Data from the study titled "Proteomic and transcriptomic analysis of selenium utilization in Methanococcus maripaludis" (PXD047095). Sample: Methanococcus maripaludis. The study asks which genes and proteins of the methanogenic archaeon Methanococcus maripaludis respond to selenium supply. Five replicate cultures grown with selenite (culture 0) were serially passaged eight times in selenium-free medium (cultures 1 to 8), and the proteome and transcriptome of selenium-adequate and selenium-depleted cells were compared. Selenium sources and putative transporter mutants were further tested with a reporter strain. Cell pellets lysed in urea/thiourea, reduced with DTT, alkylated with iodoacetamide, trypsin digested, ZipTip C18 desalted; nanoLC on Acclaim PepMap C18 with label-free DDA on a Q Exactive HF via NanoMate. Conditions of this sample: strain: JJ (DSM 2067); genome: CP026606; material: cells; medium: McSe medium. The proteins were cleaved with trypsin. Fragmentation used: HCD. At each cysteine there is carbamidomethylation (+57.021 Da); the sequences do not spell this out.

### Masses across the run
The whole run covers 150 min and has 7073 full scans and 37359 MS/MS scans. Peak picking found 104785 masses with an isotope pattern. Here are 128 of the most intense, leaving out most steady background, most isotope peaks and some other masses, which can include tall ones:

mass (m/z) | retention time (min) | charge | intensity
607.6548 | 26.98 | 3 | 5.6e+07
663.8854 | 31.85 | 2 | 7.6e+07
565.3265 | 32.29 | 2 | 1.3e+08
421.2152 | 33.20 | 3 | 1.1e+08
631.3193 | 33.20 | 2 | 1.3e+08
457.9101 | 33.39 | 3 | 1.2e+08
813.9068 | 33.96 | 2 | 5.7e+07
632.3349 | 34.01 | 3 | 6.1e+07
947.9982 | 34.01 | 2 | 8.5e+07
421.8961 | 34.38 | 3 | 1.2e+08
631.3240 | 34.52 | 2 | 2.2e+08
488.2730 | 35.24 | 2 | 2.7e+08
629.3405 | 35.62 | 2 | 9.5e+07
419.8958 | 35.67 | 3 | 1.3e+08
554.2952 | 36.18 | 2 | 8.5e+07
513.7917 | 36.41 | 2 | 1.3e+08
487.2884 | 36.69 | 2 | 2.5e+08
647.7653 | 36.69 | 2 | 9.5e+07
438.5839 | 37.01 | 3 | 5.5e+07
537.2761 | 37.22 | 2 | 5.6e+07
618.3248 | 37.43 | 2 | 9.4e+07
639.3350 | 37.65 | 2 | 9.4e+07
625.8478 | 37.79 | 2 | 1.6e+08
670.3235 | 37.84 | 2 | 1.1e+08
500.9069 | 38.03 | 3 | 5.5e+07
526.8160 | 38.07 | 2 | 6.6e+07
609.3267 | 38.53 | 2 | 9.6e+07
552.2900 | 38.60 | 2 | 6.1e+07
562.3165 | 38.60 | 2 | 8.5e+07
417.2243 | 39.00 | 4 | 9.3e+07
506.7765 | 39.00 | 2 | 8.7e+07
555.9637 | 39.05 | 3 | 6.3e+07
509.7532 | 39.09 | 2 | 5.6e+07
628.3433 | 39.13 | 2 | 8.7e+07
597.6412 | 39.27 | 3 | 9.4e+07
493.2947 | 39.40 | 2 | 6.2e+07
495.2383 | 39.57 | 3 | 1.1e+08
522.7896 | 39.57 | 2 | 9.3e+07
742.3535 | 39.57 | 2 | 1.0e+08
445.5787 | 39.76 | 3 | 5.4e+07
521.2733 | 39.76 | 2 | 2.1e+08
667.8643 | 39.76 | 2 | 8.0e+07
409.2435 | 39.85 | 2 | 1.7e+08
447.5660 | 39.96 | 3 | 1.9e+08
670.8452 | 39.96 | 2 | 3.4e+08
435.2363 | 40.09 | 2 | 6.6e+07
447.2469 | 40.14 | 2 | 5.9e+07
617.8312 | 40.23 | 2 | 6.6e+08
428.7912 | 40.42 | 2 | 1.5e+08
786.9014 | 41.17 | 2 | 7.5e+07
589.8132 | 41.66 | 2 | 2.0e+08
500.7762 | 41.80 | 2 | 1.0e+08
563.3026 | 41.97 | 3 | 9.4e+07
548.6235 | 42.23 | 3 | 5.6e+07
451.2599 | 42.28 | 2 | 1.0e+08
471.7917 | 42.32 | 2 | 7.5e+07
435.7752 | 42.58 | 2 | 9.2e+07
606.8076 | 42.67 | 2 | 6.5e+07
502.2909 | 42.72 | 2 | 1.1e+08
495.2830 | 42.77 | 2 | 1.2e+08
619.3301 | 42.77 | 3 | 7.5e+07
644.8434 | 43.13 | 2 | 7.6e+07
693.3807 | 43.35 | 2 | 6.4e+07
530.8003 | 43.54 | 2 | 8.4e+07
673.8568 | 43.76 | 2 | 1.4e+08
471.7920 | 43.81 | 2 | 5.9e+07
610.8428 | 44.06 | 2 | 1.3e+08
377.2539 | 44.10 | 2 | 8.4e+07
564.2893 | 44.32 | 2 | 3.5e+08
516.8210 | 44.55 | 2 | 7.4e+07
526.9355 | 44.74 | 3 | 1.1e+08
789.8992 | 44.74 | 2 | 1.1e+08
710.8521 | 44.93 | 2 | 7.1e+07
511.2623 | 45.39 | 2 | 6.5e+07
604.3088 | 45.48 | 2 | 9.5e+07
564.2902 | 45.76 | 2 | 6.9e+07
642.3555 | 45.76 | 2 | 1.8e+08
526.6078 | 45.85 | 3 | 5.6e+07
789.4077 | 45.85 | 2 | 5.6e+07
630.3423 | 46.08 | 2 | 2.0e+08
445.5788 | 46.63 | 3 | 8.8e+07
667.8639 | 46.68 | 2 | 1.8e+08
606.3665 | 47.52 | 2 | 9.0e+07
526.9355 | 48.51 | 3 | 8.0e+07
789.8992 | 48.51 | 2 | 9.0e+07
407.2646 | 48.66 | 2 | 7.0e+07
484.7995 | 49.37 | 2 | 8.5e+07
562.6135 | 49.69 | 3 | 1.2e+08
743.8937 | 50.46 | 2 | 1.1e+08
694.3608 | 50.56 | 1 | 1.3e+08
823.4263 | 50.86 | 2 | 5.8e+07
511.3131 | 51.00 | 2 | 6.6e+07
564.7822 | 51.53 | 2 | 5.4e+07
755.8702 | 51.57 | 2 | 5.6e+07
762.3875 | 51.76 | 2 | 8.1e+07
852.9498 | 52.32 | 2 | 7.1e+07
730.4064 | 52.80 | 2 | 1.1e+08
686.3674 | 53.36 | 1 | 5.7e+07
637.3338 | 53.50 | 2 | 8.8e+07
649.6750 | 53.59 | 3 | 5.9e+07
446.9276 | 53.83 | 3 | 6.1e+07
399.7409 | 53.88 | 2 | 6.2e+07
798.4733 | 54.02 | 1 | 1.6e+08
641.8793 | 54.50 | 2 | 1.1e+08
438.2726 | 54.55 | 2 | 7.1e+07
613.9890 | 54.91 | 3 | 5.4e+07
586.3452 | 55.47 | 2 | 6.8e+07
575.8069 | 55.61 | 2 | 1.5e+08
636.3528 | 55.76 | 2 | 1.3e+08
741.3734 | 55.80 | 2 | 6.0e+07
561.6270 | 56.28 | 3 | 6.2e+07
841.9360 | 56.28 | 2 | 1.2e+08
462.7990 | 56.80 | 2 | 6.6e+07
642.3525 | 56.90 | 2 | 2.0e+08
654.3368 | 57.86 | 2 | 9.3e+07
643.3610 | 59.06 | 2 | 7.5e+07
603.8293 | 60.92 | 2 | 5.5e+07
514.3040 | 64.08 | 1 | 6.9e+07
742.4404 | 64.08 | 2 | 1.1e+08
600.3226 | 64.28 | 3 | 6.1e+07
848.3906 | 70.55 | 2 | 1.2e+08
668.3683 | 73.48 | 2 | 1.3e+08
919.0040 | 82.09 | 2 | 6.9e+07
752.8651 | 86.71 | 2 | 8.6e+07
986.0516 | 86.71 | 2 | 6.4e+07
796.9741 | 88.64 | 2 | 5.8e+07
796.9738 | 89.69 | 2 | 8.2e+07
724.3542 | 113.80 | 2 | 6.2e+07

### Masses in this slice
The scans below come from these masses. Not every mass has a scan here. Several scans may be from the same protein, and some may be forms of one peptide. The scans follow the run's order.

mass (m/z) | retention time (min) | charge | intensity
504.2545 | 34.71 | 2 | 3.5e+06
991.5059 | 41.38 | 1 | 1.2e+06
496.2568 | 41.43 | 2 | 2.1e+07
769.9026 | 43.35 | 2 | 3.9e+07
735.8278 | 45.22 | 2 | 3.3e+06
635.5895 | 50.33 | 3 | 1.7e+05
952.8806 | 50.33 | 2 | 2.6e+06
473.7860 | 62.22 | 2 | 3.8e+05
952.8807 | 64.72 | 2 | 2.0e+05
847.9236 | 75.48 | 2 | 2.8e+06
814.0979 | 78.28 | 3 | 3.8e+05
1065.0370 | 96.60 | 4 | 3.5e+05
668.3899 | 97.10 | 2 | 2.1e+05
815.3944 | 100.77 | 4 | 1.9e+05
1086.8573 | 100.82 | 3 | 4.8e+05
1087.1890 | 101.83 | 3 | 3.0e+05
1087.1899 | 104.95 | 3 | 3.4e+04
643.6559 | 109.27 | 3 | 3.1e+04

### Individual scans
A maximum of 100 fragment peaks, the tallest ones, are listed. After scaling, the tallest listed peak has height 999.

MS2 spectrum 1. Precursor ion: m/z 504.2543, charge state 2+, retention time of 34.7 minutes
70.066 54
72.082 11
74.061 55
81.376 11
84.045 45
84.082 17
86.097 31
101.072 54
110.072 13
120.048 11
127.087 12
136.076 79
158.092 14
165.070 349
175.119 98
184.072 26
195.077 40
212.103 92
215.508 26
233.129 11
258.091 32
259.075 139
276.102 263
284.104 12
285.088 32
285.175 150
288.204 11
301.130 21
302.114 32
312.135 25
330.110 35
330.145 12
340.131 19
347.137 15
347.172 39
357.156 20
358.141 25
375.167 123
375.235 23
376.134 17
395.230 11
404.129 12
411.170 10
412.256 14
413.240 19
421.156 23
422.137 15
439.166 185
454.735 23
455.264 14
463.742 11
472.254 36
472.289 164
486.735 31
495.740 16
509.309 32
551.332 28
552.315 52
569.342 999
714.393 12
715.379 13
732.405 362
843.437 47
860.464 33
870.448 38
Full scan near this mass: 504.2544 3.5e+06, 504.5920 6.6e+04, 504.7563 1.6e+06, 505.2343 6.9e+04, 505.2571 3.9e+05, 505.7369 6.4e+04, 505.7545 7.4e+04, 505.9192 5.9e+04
Fragment ions:
- 175.12: y1
- 288.20: y2
- 375.24: y3
- 472.29: y4
- 569.34: y5
- 285.18: y5^2
- 732.41: y6
- 860.46: y7
- 276.10: b2
- 439.17: b3
- 158.09: y1-17
- 455.26: y4-17
- 551.33: y5-18
- 552.32: y5-17
- 714.39: y6-18
- 715.38: y6-17
- 843.44: y7-17
- 212.10: b2-64
- 258.09: b2-18
- 259.08: b2-17
- 375.17: b3-64
- 421.16: b3-18
- 422.14: b3-17
- 120.05: a1
- 411.17: a3
- 472.25: parent-64^2
- 495.74: parent-17^2
- 395.23: int PPSI
- 70.07: P immonium
- 84.05: Q-17 immonium
- 86.10: L/I immonium
- 101.07: Q immonium
- 136.08: Y immonium
Match: M(+15.99)QYPPSIR
Assignment confidence: near certain
Alternatives: n/a
From: Hydrogenase iron-sulfur subunit (vhcD, A0A2L1C8B3)

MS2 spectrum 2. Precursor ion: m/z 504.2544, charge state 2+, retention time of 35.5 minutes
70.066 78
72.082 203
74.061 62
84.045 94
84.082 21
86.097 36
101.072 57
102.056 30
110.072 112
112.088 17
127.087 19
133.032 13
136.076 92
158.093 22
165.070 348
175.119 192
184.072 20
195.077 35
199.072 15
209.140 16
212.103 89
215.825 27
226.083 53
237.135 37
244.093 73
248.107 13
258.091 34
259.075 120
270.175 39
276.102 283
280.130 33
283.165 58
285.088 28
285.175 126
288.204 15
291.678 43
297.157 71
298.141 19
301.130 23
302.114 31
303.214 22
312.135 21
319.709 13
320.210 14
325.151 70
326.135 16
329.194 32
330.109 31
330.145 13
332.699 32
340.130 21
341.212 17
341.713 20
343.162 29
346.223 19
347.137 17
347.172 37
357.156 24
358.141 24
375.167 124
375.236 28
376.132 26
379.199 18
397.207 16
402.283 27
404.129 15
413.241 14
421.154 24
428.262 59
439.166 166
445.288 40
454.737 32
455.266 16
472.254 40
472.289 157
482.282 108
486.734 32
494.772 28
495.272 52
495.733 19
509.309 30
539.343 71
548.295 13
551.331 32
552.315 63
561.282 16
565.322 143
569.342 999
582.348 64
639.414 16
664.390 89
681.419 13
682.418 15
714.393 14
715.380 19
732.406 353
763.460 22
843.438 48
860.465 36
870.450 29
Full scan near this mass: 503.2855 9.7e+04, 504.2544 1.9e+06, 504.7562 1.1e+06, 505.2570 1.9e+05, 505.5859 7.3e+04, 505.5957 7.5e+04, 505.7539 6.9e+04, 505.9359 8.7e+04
The same precursor as scan 1. The peaks in common include that scan's y1, y2, y3, y4, y5, y5^2, y6 and y7.
Fragment ions:
- 175.12: y1
- 288.20: y2
- 375.24: y3
- 472.29: y4
- 569.34: y5
- 285.18: y5^2
- 732.41: y6
- 860.47: y7
- 276.10: b2
- 439.17: b3
- 158.09: y1-17
- 455.27: y4-17
- 551.33: y5-18
- 552.32: y5-17
- 714.39: y6-18
- 715.38: y6-17
- 843.44: y7-17
- 212.10: b2-64
- 258.09: b2-18
- 259.08: b2-17
- 375.17: b3-64
- 421.15: b3-18
- 248.11: a2
- 472.25: parent-64^2
- 70.07: P immonium
- 84.05: Q-17 immonium
- 86.10: L/I immonium
- 101.07: Q immonium
- 112.09: R-17 immonium
- 136.08: Y immonium
Match: M(+15.99)QYPPSIR
Assignment confidence: near certain
Alternatives: n/a
From: Hydrogenase iron-sulfur subunit (vhcD, A0A2L1C8B3)

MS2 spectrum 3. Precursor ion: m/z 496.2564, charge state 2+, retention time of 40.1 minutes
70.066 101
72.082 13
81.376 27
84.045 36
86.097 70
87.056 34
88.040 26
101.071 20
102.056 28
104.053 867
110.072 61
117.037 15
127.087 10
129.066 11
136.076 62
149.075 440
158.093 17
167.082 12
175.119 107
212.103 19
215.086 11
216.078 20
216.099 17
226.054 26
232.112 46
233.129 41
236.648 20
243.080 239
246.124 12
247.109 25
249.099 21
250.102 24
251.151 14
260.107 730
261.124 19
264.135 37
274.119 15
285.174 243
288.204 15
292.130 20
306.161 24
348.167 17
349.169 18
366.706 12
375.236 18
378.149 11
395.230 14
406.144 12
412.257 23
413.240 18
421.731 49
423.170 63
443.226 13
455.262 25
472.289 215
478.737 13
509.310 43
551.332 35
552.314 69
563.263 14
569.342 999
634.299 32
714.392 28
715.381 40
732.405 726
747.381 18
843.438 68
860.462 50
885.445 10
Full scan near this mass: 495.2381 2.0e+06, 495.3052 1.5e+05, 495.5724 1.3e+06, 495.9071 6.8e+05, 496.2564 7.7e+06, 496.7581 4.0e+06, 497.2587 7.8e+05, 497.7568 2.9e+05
Compared with scan 1, the neutral mass is about 16.00 Da lighter. Shared peaks include scan 1's y1, y2, y3, y4, y5, y5^2, y6 and y7. Moved by the same mass: scan 1's b2 to 260.11, b3 to 423.17.
Fragment ions:
- 175.12: y1
- 288.20: y2
- 375.24: y3
- 472.29: y4
- 236.65: y4^2
- 569.34: y5
- 285.17: y5^2
- 732.41: y6
- 366.71: y6^2
- 860.46: y7
- 260.11: b2
- 423.17: b3
- 158.09: y1-17
- 455.26: y4-17
- 551.33: y5-18
- 552.31: y5-17
- 714.39: y6-18
- 715.38: y6-17
- 843.44: y7-17
- 421.73: y7-18^2
- 243.08: b2-17
- 406.14: b3-17
- 232.11: a2
- 233.13: int YP-28
- 261.12: int YP
- 264.14: int QY-28
- 292.13: int QY
- 395.23: int PPSI
- 70.07: P immonium
- 84.05: Q-17 immonium
- 86.10: L/I immonium
- 101.07: Q immonium
- 104.05: M immonium
- 136.08: Y immonium
Match: MQYPPSIR
Assignment confidence: near certain
Alternatives: n/a
From: Hydrogenase iron-sulfur subunit (vhcD, A0A2L1C8B3)

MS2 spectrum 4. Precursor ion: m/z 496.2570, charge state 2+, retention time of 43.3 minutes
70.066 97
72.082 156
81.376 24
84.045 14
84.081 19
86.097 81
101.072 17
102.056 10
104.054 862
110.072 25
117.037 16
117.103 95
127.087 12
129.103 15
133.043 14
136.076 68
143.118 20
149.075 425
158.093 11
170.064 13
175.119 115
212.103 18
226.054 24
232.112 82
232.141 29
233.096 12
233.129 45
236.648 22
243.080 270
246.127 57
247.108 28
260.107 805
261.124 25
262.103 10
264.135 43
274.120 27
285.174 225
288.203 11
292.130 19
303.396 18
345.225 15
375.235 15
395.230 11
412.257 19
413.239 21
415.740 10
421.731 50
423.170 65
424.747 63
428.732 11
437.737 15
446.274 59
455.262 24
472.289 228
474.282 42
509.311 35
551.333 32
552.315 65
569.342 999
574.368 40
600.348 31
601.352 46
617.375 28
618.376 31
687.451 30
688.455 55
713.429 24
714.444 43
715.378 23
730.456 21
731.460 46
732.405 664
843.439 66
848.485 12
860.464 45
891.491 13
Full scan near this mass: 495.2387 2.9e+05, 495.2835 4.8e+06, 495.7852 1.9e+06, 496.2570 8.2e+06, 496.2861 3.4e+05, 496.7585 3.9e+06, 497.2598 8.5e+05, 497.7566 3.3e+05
The same precursor as scan 3, but 3 min later. The peaks in common include scan 3's y2, y3, y4, y4^2, y5, y5^2, y6 and y7.
Fragment ions:
- 175.12: y1
- 288.20: y2
- 375.24: y3
- 472.29: y4
- 236.65: y4^2
- 569.34: y5
- 285.17: y5^2
- 732.41: y6
- 860.46: y7
- 260.11: b2
- 423.17: b3
- 158.09: y1-17
- 455.26: y4-17
- 551.33: y5-18
- 552.32: y5-17
- 715.38: y6-17
- 843.44: y7-17
- 421.73: y7-18^2
- 243.08: b2-17
- 232.11: a2
- 233.13: int YP-28
- 261.12: int YP
- 264.14: int QY-28
- 292.13: int QY
- 395.23: int PPSI
- 70.07: P immonium
- 84.05: Q-17 immonium
- 86.10: L/I immonium
- 101.07: Q immonium
- 104.05: M immonium
- 136.08: Y immonium
Match: MQYPPSIR
Assignment confidence: near certain
Alternatives: n/a
From: Hydrogenase iron-sulfur subunit (vhcD, A0A2L1C8B3)

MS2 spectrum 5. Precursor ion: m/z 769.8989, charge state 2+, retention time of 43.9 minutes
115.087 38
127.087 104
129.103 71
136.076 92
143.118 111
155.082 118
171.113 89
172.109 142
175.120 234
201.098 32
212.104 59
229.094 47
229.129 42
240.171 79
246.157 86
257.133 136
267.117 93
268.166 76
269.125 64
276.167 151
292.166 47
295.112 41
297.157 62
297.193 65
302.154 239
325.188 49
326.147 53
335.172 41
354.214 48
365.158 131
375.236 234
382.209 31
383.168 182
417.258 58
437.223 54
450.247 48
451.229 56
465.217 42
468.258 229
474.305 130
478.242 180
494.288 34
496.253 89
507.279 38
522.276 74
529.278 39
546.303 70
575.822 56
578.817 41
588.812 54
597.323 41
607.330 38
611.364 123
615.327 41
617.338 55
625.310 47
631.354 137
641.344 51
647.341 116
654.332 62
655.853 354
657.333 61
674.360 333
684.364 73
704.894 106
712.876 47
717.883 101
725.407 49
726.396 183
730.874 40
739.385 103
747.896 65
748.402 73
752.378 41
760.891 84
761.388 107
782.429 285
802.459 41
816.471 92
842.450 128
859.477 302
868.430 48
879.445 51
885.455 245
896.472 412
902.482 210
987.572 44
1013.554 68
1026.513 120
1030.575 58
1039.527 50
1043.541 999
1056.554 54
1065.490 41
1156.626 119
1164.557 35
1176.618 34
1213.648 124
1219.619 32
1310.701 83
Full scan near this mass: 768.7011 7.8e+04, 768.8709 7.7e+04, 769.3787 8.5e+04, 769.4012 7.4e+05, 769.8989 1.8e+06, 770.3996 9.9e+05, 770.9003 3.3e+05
Fragment ions:
- 175.12: y1
- 276.17: y2
- 375.24: y3
- 474.31: y4
- 611.36: y5
- 725.41: y6
- 782.43: y7
- 896.47: y8
- 1043.54: y9
- 522.28: y9^2
- 1156.63: y10
- 578.82: y10^2
- 1213.65: y11
- 607.33: y11^2
- 1310.70: y12
- 655.85: y12^2
- 684.36: y13^2
- 712.88: y14^2
- 229.09: b4
- 326.15: b5
- 383.17: b6
- 496.25: b7
- 1065.49: b12
- 1164.56: b13
- 879.45: y8-17
- 1026.51: y9-17
- 647.34: y12-17^2
- 365.16: b6-18
- 478.24: b7-18
- 625.31: b8-18
- 201.10: a4
- 468.26: a7
- 760.89: parent-18^2
- 761.39: parent-17^2
- 127.09: int GP-28
- 143.12: int GI-28
- 155.08: int GP
- 171.11: int GI
- 212.10: int GGP
- 268.17: int PGI
- 269.13: int GGGP
- 325.19: int GPGI
- 450.25: int NHVV
- 529.28: int PGIFN
Match: GGGGPGIFNGNHVVTR
Assignment confidence: near certain
Alternatives: n/a
From: Methyl-coenzyme M reductase subunit beta (HNP88_001639, A0A7J9NPS6)

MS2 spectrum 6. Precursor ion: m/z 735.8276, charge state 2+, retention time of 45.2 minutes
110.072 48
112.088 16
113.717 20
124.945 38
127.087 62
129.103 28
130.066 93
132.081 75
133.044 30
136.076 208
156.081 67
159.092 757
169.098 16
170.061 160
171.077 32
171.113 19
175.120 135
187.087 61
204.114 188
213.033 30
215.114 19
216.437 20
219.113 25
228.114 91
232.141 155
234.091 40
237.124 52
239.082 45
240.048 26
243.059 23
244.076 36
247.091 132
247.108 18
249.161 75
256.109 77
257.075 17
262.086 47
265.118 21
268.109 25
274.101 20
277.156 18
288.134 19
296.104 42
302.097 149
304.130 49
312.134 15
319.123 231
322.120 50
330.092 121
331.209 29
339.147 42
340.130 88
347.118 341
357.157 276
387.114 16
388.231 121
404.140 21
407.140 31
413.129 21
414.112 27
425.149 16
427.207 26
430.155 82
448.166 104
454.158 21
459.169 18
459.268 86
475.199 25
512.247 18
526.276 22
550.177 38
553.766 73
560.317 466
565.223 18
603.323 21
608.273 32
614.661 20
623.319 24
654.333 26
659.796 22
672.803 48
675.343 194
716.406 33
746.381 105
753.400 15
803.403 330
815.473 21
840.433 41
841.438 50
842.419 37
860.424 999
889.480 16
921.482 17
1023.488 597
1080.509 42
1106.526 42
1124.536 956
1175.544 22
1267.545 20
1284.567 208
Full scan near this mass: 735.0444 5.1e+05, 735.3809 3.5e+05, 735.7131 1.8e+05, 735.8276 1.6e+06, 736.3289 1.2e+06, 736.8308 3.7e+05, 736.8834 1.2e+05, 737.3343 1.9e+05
Fragment ions:
- 175.12: y1
- 232.14: y2
- 331.21: y3
- 388.23: y4
- 459.27: y5
- 560.32: y6
- 675.34: y7
- 746.38: y8
- 803.40: y9
- 860.42: y10
- 1023.49: y11
- 512.25: y11^2
- 1124.54: y12
- 1284.57: y13
- 347.12: b2
- 448.17: b3
- 215.11: y2-17
- 842.42: y10-18
- 1106.53: y12-18
- 553.77: y12-18^2
- 1267.55: y13-17
- 430.16: b3-18
- 319.12: a2
- 234.09: int CT-28
- 237.12: int TY-28
- 244.08: int CT-18
- 247.11: int TY-18
- 262.09: int CT
- 265.12: int TY
- 407.14: int CTY-18
- 425.15: int CTY
- 112.09: R-17 immonium
- 133.04: C(cam) immonium
- 136.08: Y immonium
- 159.09: W immonium
Match: WCTYGGADTAGVGR
Assignment confidence: near certain
Alternatives: n/a
From: Hydrogenase iron-sulfur subunit (vhcD, A0A2L1C8B3)

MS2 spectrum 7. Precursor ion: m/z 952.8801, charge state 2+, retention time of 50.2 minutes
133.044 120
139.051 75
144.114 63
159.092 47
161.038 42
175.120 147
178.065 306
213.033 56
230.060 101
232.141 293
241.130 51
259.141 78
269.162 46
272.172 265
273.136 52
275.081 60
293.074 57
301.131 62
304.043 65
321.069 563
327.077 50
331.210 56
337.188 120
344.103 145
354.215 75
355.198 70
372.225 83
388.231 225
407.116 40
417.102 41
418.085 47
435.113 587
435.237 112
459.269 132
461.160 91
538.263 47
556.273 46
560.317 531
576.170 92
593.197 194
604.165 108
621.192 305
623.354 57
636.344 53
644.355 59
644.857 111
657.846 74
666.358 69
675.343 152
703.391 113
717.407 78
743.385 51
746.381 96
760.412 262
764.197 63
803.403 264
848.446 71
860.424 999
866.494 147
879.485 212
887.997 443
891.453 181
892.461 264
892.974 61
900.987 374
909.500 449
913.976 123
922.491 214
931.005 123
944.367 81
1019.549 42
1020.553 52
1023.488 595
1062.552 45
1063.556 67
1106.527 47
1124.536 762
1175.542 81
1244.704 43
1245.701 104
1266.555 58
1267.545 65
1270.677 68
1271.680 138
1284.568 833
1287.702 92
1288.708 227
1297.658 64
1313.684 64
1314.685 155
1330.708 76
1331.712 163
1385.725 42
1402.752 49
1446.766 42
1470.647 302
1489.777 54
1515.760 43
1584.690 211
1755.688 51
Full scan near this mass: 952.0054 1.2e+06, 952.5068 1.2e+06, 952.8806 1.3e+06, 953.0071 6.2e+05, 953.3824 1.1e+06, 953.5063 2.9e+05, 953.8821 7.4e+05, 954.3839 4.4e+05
Against scan 6, this peptide measures about 434.11 Da heavier. Shared peaks include that scan's y6, y7, y8, y9, y10, y11, y12 and y13.
Fragment ions:
- 175.12: y1
- 232.14: y2
- 331.21: y3
- 388.23: y4
- 459.27: y5
- 560.32: y6
- 675.34: y7
- 746.38: y8
- 803.40: y9
- 860.42: y10
- 1023.49: y11
- 1124.54: y12
- 1284.57: y13
- 1470.65: y14
- 1584.69: y15
- 321.07: b2
- 435.11: b3
- 621.19: b4
- 1106.53: y12-18
- 1266.56: y13-18
- 1267.55: y13-17
- 417.10: b3-18
- 418.09: b3-17
- 604.17: b4-17
- 764.20: b5-17
- 133.04: a1
- 293.07: a2
- 407.12: a3
- 593.20: a4
- 944.37: parent-17^2
- 273.14: int NW-28
- 275.08: int CN
- 301.13: int NW
- 461.16: int CNW
- 159.09: W immonium
Match: CCNWCTYGGADTAGVGR
Assignment confidence: near certain
Alternatives: n/a
From: Hydrogenase iron-sulfur subunit (vhcD, A0A2L1C8B3)

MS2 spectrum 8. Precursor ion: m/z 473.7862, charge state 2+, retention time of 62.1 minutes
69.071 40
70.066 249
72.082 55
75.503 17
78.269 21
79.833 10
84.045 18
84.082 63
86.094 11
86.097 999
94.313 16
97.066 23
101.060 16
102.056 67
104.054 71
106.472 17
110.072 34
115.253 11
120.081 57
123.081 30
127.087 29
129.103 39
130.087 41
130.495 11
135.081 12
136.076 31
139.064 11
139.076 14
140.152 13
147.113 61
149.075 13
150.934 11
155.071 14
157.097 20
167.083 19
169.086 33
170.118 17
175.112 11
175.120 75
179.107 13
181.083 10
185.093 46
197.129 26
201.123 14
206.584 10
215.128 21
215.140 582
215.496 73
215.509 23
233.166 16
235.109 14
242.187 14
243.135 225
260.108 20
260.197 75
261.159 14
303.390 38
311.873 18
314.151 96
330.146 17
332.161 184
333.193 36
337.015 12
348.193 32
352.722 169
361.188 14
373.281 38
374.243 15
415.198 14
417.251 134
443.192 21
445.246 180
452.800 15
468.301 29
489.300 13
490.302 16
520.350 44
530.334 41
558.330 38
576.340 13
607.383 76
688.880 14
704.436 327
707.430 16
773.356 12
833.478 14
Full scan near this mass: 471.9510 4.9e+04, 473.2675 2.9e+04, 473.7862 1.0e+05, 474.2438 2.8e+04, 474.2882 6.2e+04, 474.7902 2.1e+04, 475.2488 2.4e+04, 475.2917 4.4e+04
Fragment ions:
- 147.11: y1
- 260.20: y2
- 373.28: y3
- 520.35: y4
- 607.38: y5
- 704.44: y6
- 352.72: y6^2
- 833.48: y7
- 243.14: b2
- 129.10: y1-18
- 130.09: y1-17
- 242.19: y2-18
- 215.14: a2
- 157.10: int PS-28
- 167.08: int PS-18
- 185.09: int PS
- 233.17: int FI-28
- 235.11: int SF
- 261.16: int FI
- 314.15: int PSF-18
- 332.16: int PSF
- 348.19: int SFI
- 374.24: int FIL
- 445.25: int PSFI
- 558.33: int PSFIL
- 70.07: P immonium
- 84.05: E-18 immonium
- 84.08: K-17 immonium
- 86.10: L/I immonium
- 102.06: E immonium
- 120.08: F immonium
Match: IEPSFILK
Assignment confidence: near certain
Alternatives: n/a
From: Hydrogenase iron-sulfur subunit (vhcD, A0A2L1C8B3)

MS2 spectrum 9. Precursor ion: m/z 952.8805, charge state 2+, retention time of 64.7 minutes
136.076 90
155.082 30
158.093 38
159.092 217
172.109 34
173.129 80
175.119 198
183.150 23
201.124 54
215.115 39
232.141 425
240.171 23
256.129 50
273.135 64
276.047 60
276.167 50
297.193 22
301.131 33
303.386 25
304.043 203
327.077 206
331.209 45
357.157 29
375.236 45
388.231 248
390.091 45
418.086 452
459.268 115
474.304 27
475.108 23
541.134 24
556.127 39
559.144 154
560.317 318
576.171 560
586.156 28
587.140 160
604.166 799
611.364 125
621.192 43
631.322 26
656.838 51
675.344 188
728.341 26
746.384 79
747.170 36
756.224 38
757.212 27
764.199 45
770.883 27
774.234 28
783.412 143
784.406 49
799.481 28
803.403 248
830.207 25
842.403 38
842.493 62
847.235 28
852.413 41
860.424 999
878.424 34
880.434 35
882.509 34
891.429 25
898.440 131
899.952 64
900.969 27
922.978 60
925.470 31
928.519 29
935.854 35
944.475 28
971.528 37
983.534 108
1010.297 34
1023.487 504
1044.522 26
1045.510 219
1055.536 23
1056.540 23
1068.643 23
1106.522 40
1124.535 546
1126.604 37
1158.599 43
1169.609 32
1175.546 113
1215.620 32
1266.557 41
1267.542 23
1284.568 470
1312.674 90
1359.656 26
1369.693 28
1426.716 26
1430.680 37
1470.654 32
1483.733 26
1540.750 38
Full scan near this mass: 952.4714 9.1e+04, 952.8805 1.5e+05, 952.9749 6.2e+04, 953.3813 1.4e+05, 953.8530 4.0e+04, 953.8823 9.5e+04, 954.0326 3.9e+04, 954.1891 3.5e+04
Same precursor as scan 7, but 14 min later. Shared peaks include that scan's y7, y8, y9, y10, y11, y12, y13 and y14.
Fragment ions:
- 175.12: y1
- 232.14: y2
- 331.21: y3
- 388.23: y4
- 459.27: y5
- 560.32: y6
- 675.34: y7
- 746.38: y8
- 803.40: y9
- 860.42: y10
- 1023.49: y11
- 1124.54: y12
- 1284.57: y13
- 1470.65: y14
- 621.19: b4
- 158.09: y1-17
- 215.12: y2-17
- 1106.52: y12-18
- 1266.56: y13-18
- 1267.54: y13-17
- 418.09: b3-17
- 604.17: b4-17
- 764.20: b5-17
- 273.14: int NW-28
- 301.13: int NW
- 136.08: Y immonium
- 159.09: W immonium
Match: CCNWCTYGGADTAGVGR
Assignment confidence: near certain
Alternatives: n/a
From: Hydrogenase iron-sulfur subunit (vhcD, A0A2L1C8B3)

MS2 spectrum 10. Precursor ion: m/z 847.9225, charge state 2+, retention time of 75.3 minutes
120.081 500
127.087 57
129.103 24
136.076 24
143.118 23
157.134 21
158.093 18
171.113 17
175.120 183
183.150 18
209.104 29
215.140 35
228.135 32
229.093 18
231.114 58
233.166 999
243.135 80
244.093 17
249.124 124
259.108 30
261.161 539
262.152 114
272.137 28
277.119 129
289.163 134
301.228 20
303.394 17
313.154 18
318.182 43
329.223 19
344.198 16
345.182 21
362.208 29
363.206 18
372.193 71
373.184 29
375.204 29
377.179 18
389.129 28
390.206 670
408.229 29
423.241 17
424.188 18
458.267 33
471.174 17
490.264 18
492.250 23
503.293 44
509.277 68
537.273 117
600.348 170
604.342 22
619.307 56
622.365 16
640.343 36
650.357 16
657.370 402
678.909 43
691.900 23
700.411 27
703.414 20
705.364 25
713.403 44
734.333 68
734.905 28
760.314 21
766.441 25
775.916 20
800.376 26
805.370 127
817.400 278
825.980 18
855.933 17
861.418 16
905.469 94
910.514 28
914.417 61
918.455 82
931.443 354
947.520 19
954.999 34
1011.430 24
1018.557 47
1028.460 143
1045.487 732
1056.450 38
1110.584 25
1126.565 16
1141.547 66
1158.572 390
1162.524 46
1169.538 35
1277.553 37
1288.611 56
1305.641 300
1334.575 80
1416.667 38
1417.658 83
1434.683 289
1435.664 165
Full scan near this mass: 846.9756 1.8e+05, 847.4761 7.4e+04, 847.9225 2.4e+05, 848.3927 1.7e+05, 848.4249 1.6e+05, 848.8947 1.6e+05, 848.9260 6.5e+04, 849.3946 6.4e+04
Fragment ions:
- 175.12: y1
- 289.16: y2
- 503.29: y4
- 600.35: y5
- 657.37: y6
- 817.40: y7
- 931.44: y8
- 1045.49: y9
- 1158.57: y10
- 1434.68: y12
- 261.16: b2
- 390.21: b3
- 537.27: b4
- 650.36: b5
- 1305.64: b11
- 158.09: y1-17
- 272.14: y2-17
- 373.18: y3-17
- 640.34: y6-17
- 800.38: y7-17
- 914.42: y8-17
- 1028.46: y9-17
- 1141.55: y10-17
- 1416.67: y12-18
- 1417.66: y12-17
- 372.19: b3-18
- 861.42: b7-17
- 1288.61: b11-17
- 233.17: a2
- 362.21: a3
- 509.28: a4
- 622.37: a5
- 215.14: int IT
- 228.14: int LN
- 229.09: int NN
- 243.14: int IE
- 249.12: int EF-28
- 259.11: int EF-18
- 277.12: int EF
- 375.20: int FLN
- 120.08: F immonium
Match: FIEFLNNCGPITNR
Assignment confidence: near certain
Alternatives: n/a
From: Putative nucleotide binding protein (HNP89_001349, A0A7J9S5J0)
Further peaks fit a co-eluting peptide: IFTGDDELADELDSR [z=2] - y2 262.15, y3 377.18, y4 490.26, y5 619.31, y6 734.33, y7 805.37, y8 918.46, y10 1162.52, y11 1277.55, y12 1334.58

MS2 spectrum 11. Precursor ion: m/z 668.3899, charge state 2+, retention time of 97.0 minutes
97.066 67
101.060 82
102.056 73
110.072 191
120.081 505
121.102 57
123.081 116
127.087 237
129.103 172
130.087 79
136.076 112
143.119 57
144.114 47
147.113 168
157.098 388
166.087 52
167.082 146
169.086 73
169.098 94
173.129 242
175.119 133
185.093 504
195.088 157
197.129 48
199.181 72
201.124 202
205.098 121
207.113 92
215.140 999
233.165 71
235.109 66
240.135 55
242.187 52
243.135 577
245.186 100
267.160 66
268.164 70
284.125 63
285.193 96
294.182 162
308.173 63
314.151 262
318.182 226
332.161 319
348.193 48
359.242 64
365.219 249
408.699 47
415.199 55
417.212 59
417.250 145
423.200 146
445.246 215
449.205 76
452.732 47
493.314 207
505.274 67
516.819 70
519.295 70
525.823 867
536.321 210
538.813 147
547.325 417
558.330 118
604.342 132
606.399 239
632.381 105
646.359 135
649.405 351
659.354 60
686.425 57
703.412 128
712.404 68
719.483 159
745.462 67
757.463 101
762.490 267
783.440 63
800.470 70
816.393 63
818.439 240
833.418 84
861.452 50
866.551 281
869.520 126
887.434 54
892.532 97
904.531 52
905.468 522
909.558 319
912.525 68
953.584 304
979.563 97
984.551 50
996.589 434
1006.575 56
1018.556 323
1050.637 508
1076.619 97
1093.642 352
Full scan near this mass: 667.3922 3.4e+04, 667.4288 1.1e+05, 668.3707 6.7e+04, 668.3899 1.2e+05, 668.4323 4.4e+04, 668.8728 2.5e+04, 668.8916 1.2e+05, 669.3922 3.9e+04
Compared with scan 8, this peptide measures about 389.21 Da heavier. The peaks in common include that scan's b2 and y1. Shifted by that mass: scan 8's y2 to 649.41 (y5 here), y3 to 762.49 (y6 here), y4 to 909.56 (y7 here), y5 to 996.59 (y8 here), y6 to 1093.64 (y9 here).
Fragment ions:
- 147.11: y1
- 294.18: y2
- 365.22: y3
- 536.32: y4
- 649.41: y5
- 762.49: y6
- 909.56: y7
- 996.59: y8
- 1093.64: y9
- 547.33: y9^2
- 243.14: b2
- 129.10: y1-18
- 130.09: y1-17
- 348.19: y3-17
- 519.30: y4-17
- 632.38: y5-17
- 745.46: y6-17
- 892.53: y7-17
- 979.56: y8-17
- 1076.62: y9-17
- 538.81: y9-17^2
- 215.14: a2
- 314.15: int PSF-18
- 332.16: int PSF
- 445.25: int PSFI
- 558.33: int PSFIL
- 102.06: E immonium
- 120.08: F immonium
Match: IEPSFILK(+43.01)AFK
Assignment confidence: very likely
Alternatives: n/a
From: Hydrogenase iron-sulfur subunit (vhcD, A0A2L1C8B3)

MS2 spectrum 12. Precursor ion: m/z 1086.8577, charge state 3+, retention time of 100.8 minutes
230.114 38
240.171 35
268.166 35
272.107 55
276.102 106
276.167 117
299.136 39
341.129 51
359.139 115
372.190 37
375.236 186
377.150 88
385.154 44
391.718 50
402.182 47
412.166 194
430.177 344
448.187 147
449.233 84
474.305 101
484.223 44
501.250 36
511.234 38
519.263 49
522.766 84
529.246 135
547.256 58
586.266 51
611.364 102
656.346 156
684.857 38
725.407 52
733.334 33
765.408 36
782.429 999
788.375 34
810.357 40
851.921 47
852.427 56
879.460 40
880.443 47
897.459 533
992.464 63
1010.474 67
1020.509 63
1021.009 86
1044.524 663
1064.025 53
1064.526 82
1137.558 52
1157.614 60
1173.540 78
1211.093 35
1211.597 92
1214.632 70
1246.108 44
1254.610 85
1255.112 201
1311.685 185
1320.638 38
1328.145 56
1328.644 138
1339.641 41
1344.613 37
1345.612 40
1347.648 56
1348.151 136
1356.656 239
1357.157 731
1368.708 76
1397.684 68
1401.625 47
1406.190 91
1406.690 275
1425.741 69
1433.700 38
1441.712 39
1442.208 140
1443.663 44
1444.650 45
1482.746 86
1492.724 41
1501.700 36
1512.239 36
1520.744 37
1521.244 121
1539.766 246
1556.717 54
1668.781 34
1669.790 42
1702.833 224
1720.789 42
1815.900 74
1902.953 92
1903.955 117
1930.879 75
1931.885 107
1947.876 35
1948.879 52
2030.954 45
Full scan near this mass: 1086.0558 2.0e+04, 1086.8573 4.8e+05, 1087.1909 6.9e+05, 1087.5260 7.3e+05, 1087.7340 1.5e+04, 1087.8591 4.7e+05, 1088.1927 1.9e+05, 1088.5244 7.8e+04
Relative to scan 5, the neutral mass is about 1719.77 Da heavier. The peaks in common include that scan's y2, y3, y4, y5, y6 and y7.
Fragment ions:
- 276.17: y2
- 375.24: y3
- 474.31: y4
- 611.36: y5
- 725.41: y6
- 782.43: y7
- 391.72: y7^2
- 897.46: y8
- 449.23: y8^2
- 1044.52: y9
- 522.77: y9^2
- 1157.61: y10
- 1214.63: y11
- 1311.69: y12
- 656.35: y12^2
- 1368.71: y13
- 684.86: y13^2
- 1425.74: y14
- 1482.75: y15
- 1539.77: y16
- 1702.83: y17
- 851.92: y17^2
- 1902.95: y19
- 1020.51: y20^2
- 1064.03: y21^2
- 1137.56: y22^2
- 1211.09: y23^2
- 1254.61: y24^2
- 1328.15: y25^2
- 1356.66: y26^2
- 1406.19: y27^2
- 1441.71: y28^2
- 1520.74: y30^2
- 276.10: b3
- 377.15: b4
- 448.19: b5
- 547.26: b6
- 1556.72: b15
- 1947.88: b20
- 765.41: y7-17
- 1246.11: y24-17^2
- 1347.65: y26-18^2
- 1348.15: y26-17^2
- 1397.68: y27-17^2
- 1512.24: y30-17^2
- 359.14: b4-18
- 430.18: b5-18
- 529.25: b6-18
- 586.27: b7-18
- 733.33: b8-18
- 519.26: a6
- 230.11: int GTA
- 268.17: int PGI
- 501.25: int HSIY
- 852.43: y17^2 13C
- 1021.01: y20^2 13C
- 1064.53: y21^2 13C
- 1211.60: y23^2 13C
- 1255.11: y24^2 13C
- 1328.64: y25^2 13C
- 1357.16: y26^2 13C
- 1406.69: y27^2 13C
- 1521.24: y30^2 13C
- 1903.96: y19 13C
- 1948.88: b20 13C
Match: SMGTAVGFSFFSHSIYGGGGPGIFN(+0.98)GNHVVTR
Assignment confidence: near certain
Alternatives: n/a
From: Methyl-coenzyme M reductase subunit beta (HNP88_001639, A0A7J9NPS6)

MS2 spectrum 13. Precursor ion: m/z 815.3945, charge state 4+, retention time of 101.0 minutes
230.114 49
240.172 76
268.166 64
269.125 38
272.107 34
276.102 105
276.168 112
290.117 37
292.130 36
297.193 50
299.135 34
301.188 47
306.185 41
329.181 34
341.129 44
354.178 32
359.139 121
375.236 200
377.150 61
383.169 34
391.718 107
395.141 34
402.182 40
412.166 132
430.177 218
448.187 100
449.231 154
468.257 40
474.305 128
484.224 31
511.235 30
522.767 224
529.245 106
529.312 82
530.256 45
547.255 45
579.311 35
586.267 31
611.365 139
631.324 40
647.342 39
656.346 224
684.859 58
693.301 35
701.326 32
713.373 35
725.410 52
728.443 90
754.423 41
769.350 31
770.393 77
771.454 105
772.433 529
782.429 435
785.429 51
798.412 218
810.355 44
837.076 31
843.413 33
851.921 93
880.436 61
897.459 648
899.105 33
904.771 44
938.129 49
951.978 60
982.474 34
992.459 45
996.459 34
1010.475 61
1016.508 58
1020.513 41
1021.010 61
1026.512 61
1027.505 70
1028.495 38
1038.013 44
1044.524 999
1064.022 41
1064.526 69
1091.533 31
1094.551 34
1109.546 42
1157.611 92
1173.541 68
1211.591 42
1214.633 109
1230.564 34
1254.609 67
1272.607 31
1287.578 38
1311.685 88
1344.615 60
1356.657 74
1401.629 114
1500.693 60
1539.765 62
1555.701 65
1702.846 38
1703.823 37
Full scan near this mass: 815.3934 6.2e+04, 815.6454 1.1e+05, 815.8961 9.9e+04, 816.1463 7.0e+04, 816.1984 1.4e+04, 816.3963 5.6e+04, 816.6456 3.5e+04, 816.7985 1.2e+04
The same neutral mass as scan 12, in a different charge state and at about the same time. The peaks in common include scan 12's y13^2, y16, y17, y17^2, y20^2, y21^2, y24^2 and y26^2.
Fragment ions:
- 276.17: y2
- 375.24: y3
- 474.31: y4
- 611.37: y5
- 306.19: y5^2
- 725.41: y6
- 782.43: y7
- 391.72: y7^2
- 897.46: y8
- 449.23: y8^2
- 1044.52: y9
- 522.77: y9^2
- 1157.61: y10
- 579.31: y10^2
- 1214.63: y11
- 1311.69: y12
- 656.35: y12^2
- 684.86: y13^2
- 713.37: y14^2
- 1539.77: y16
- 770.39: y16^2
- 1702.85: y17
- 851.92: y17^2
- 951.98: y19^2
- 1020.51: y20^2
- 1064.02: y21^2
- 1254.61: y24^2
- 1356.66: y26^2
- 904.77: y26^3
- 276.10: b3
- 377.15: b4
- 448.19: b5
- 547.26: b6
- 880.44: y8-17
- 1026.51: y9-18
- 1027.51: y9-17
- 647.34: y12-18^2
- 843.41: y17-17^2
- 359.14: b4-18
- 430.18: b5-18
- 529.25: b6-18
- 586.27: b7-18
- 1230.56: b25-17^2
- 230.11: int GTA
- 268.17: int PGI
- 269.13: int GGGP
- 272.11: int MGT-18
- 290.12: int MGT
- 292.13: int GFS
- 329.18: int GTAV
- 1021.01: y20^2 13C
- 1064.53: y21^2 13C
Match: SMGTAVGFSFFSHSIYGGGGPGIFN(+0.98)GNHVVTR
Assignment confidence: near certain
Alternatives: n/a
From: Methyl-coenzyme M reductase subunit beta (HNP88_001639, A0A7J9NPS6)

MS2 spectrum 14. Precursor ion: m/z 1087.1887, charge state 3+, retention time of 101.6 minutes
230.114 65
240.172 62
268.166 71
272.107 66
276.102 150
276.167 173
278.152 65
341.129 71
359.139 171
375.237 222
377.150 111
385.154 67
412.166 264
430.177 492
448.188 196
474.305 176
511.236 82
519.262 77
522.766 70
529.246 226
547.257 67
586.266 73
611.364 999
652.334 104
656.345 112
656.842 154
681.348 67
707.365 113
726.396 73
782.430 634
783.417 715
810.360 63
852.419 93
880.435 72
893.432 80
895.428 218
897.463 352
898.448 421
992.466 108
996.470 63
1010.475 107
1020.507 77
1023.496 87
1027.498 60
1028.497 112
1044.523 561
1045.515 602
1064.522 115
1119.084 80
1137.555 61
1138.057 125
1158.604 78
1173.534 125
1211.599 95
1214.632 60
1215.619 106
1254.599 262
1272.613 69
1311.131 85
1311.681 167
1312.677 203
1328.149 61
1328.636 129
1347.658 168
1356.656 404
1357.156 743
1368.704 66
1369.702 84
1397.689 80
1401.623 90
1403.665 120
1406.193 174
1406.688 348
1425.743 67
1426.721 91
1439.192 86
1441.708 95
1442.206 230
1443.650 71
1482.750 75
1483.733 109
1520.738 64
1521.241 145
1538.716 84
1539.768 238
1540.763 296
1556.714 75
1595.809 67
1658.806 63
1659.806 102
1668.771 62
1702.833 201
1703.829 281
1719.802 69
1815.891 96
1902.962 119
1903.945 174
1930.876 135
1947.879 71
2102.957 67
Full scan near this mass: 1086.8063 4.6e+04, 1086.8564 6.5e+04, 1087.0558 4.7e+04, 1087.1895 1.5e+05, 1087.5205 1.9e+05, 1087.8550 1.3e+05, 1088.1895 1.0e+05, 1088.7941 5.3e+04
Relative to scan 12, this peptide measures about 0.99 Da heavier. Recurring here: scan 12's b5, b6, b15, b20, y2, y3, y4 and y5. Moved by the same mass: that scan's y6 to 726.40, y7 to 783.42, y8 to 898.45, y9 to 1045.52, y10 to 1158.60.
Fragment ions:
- 276.17: y2
- 375.24: y3
- 474.31: y4
- 611.36: y5
- 726.40: y6
- 783.42: y7
- 898.45: y8
- 1045.52: y9
- 1158.60: y10
- 1215.62: y11
- 1312.68: y12
- 656.84: y12^2
- 1369.70: y13
- 1426.72: y14
- 1483.73: y15
- 1540.76: y16
- 1703.83: y17
- 852.42: y17^2
- 1903.95: y19
- 1064.52: y21^2
- 1138.06: y22^2
- 1211.60: y23^2
- 1328.64: y25^2
- 1357.16: y26^2
- 1406.69: y27^2
- 1442.21: y28^2
- 1521.24: y30^2
- 276.10: b3
- 377.15: b4
- 448.19: b5
- 547.26: b6
- 1443.65: b14
- 1556.71: b15
- 1719.80: b16
- 1947.88: b20
- 880.44: y8-18
- 1027.50: y9-18
- 1028.50: y9-17
- 1397.69: y27-18^2
- 359.14: b4-18
- 430.18: b5-18
- 529.25: b6-18
- 586.27: b7-18
- 1538.72: b15-18
- 519.26: a6
- 230.11: int GTA
- 268.17: int PGI
Match: SMGTAVGFSFFSHSIYGGGGPGIFN(+0.98)GN(+0.98)HVVTR
Assignment confidence: very likely
Alternatives: n/a
From: Methyl-coenzyme M reductase subunit beta (HNP88_001639, A0A7J9NPS6)

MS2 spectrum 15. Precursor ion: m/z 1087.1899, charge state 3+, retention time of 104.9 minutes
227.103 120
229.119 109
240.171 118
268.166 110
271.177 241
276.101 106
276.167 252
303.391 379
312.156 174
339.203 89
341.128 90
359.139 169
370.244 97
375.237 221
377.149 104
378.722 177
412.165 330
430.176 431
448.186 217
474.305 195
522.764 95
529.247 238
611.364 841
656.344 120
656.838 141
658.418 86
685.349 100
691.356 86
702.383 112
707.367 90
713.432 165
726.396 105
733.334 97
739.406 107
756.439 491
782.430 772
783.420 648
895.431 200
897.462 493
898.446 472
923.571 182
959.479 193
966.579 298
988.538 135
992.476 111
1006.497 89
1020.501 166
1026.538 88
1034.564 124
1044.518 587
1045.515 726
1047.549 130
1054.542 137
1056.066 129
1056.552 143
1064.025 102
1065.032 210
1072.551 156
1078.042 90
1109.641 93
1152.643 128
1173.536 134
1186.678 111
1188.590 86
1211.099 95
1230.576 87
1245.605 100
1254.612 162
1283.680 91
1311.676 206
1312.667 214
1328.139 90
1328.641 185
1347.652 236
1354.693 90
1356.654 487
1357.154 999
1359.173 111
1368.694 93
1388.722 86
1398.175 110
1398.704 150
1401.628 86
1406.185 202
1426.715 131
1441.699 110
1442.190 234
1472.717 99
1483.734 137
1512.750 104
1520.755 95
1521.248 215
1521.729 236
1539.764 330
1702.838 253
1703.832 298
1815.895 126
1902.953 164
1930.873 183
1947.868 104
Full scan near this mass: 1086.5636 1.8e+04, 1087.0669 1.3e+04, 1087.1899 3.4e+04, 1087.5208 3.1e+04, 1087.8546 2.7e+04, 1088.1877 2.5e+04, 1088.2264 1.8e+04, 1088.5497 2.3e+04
Fragment ions:
- 276.17: y2
- 375.24: y3
- 474.31: y4
- 611.36: y5
- 782.43: y7
- 897.46: y8
- 1044.52: y9
- 522.76: y9^2
- 1311.68: y12
- 656.34: y12^2
- 1368.69: y13
- 1539.76: y16
- 1702.84: y17
- 1815.90: y18
- 1902.95: y19
- 1020.50: y20^2
- 1064.03: y21^2
- 1211.10: y23^2
- 1254.61: y24^2
- 1328.14: y25^2
- 1356.65: y26^2
- 1406.19: y27^2
- 1441.70: y28^2
- 1520.76: y30^2
- 276.10: b3
- 377.15: b4
- 448.19: b5
- 1947.87: b20
- 1245.61: y24-18^2
- 1347.65: y26-18^2
- 1483.73: y29-17^2
- 359.14: b4-18
- 430.18: b5-18
- 529.25: b6-18
- 733.33: b8-18
- 268.17: int PGI
- 1045.52: y9 13C
- 1328.64: y25^2 13C
- 1357.15: y26^2 13C
- 1442.19: y28^2 13C
- 1521.25: y30^2 13C
- 1703.83: y17 13C
Match: SMGTAVGFSFFSHSIYGGGGPGIFN(+0.98)GNHVVTR with an M+1 precursor
Assignment confidence: toss-up
Alternatives: SMGTAVGFSFFSHSIYGGGGPGIFNGN(+0.98)HVVTR with an M+1 precursor [long shot]
From: Methyl-coenzyme M reductase subunit beta (HNP88_001639, A0A7J9NPS6)

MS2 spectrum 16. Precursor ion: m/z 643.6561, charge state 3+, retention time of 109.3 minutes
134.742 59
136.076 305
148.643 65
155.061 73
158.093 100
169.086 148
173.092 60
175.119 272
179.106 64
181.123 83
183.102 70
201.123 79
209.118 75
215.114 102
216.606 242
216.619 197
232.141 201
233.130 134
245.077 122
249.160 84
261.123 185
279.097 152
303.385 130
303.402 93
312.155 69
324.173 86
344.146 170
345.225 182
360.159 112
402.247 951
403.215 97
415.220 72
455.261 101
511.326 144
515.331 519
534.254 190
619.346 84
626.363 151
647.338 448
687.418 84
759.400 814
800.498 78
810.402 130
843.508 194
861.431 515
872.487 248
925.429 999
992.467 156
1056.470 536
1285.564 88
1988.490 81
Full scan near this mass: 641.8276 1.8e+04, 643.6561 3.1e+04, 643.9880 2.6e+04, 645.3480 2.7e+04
Fragment ions:
- 175.12: y1
- 232.14: y2
- 345.23: y3
- 402.25: y4
- 515.33: y5
- 759.40: y7
- 872.49: y8
- 403.22: b3
- 534.25: b4
- 647.34: b5
- 324.17: b5^2
- 810.40: b6
- 925.43: b7
- 1056.47: b8
- 158.09: y1-17
- 215.11: y2-17
- 626.36: y6-18
- 861.43: b7-64
- 992.47: b8-64
- 619.35: a5
- 245.08: int DE
- 279.10: int YD
- 360.16: int DML
- 136.08: Y immonium
Match: RVM(+15.99)MLYDMLDELGIGR with an M+1 precursor
Assignment confidence: very likely
Alternatives: RVMM(+15.99)LYDMLDELGIGR with an M+1 precursor [long shot]
These differ only in where the modification sits.
From: Hydrogenase iron-sulfur subunit (vhcD, A0A2L1C8B3)

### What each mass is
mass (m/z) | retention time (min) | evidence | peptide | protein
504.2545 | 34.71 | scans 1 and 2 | M(+15.99)QYPPSIR | vhcD
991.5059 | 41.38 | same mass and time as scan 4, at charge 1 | MQYPPSIR | vhcD
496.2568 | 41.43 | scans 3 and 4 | MQYPPSIR | vhcD
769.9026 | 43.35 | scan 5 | GGGGPGIFNGNHVVTR | Methyl-coenzyme M reductase subunit beta (A0A7J9NPS6)
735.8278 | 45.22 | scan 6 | WCTYGGADTAGVGR | vhcD
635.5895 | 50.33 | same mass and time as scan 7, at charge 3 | CCNWCTYGGADTAGVGR | vhcD
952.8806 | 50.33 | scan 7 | CCNWCTYGGADTAGVGR | vhcD
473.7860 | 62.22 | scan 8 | IEPSFILK | vhcD
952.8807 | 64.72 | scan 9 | CCNWCTYGGADTAGVGR | vhcD
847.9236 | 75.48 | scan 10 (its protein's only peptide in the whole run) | FIEFLNNCGPITNR | Putative nucleotide binding protein (A0A7J9S5J0) (rests on one peptide)
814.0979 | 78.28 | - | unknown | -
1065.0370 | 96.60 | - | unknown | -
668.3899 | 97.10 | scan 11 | IEPSFILK(+43.01)AFK | vhcD
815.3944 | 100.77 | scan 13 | SMGTAVGFSFFSHSIYGGGGPGIFN(+0.98)GNHVVTR | Methyl-coenzyme M reductase subunit beta (A0A7J9NPS6)
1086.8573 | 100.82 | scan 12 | SMGTAVGFSFFSHSIYGGGGPGIFN(+0.98)GNHVVTR | Methyl-coenzyme M reductase subunit beta (A0A7J9NPS6)
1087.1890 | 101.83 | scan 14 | SMGTAVGFSFFSHSIYGGGGPGIFN(+0.98)GN(+0.98)HVVTR | Methyl-coenzyme M reductase subunit beta (A0A7J9NPS6)
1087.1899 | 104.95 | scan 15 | SMGTAVGFSFFSHSIYGGGGPGIFN(+0.98)GNHVVTR with an M+1 precursor (uncertain) | Methyl-coenzyme M reductase subunit beta (A0A7J9NPS6)
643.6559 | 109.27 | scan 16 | RVM(+15.99)MLYDMLDELGIGR with an M+1 precursor (site uncertain) | vhcD

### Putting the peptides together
- Scans 1, 2, 3, 4, 6, 7, 8, 9, 11 and 16: 6 peptides of Hydrogenase iron-sulfur subunit (vhcD, A0A2L1C8B3). These scans cover residues 13-37, 47-57 and 85-100 of its 140 residues.
- Scans 5, 12, 13, 14 and 15: 2 peptides of Methyl-coenzyme M reductase subunit beta (HNP88_001639, A0A7J9NPS6). These scans cover residues 352-383 of its 443 residues.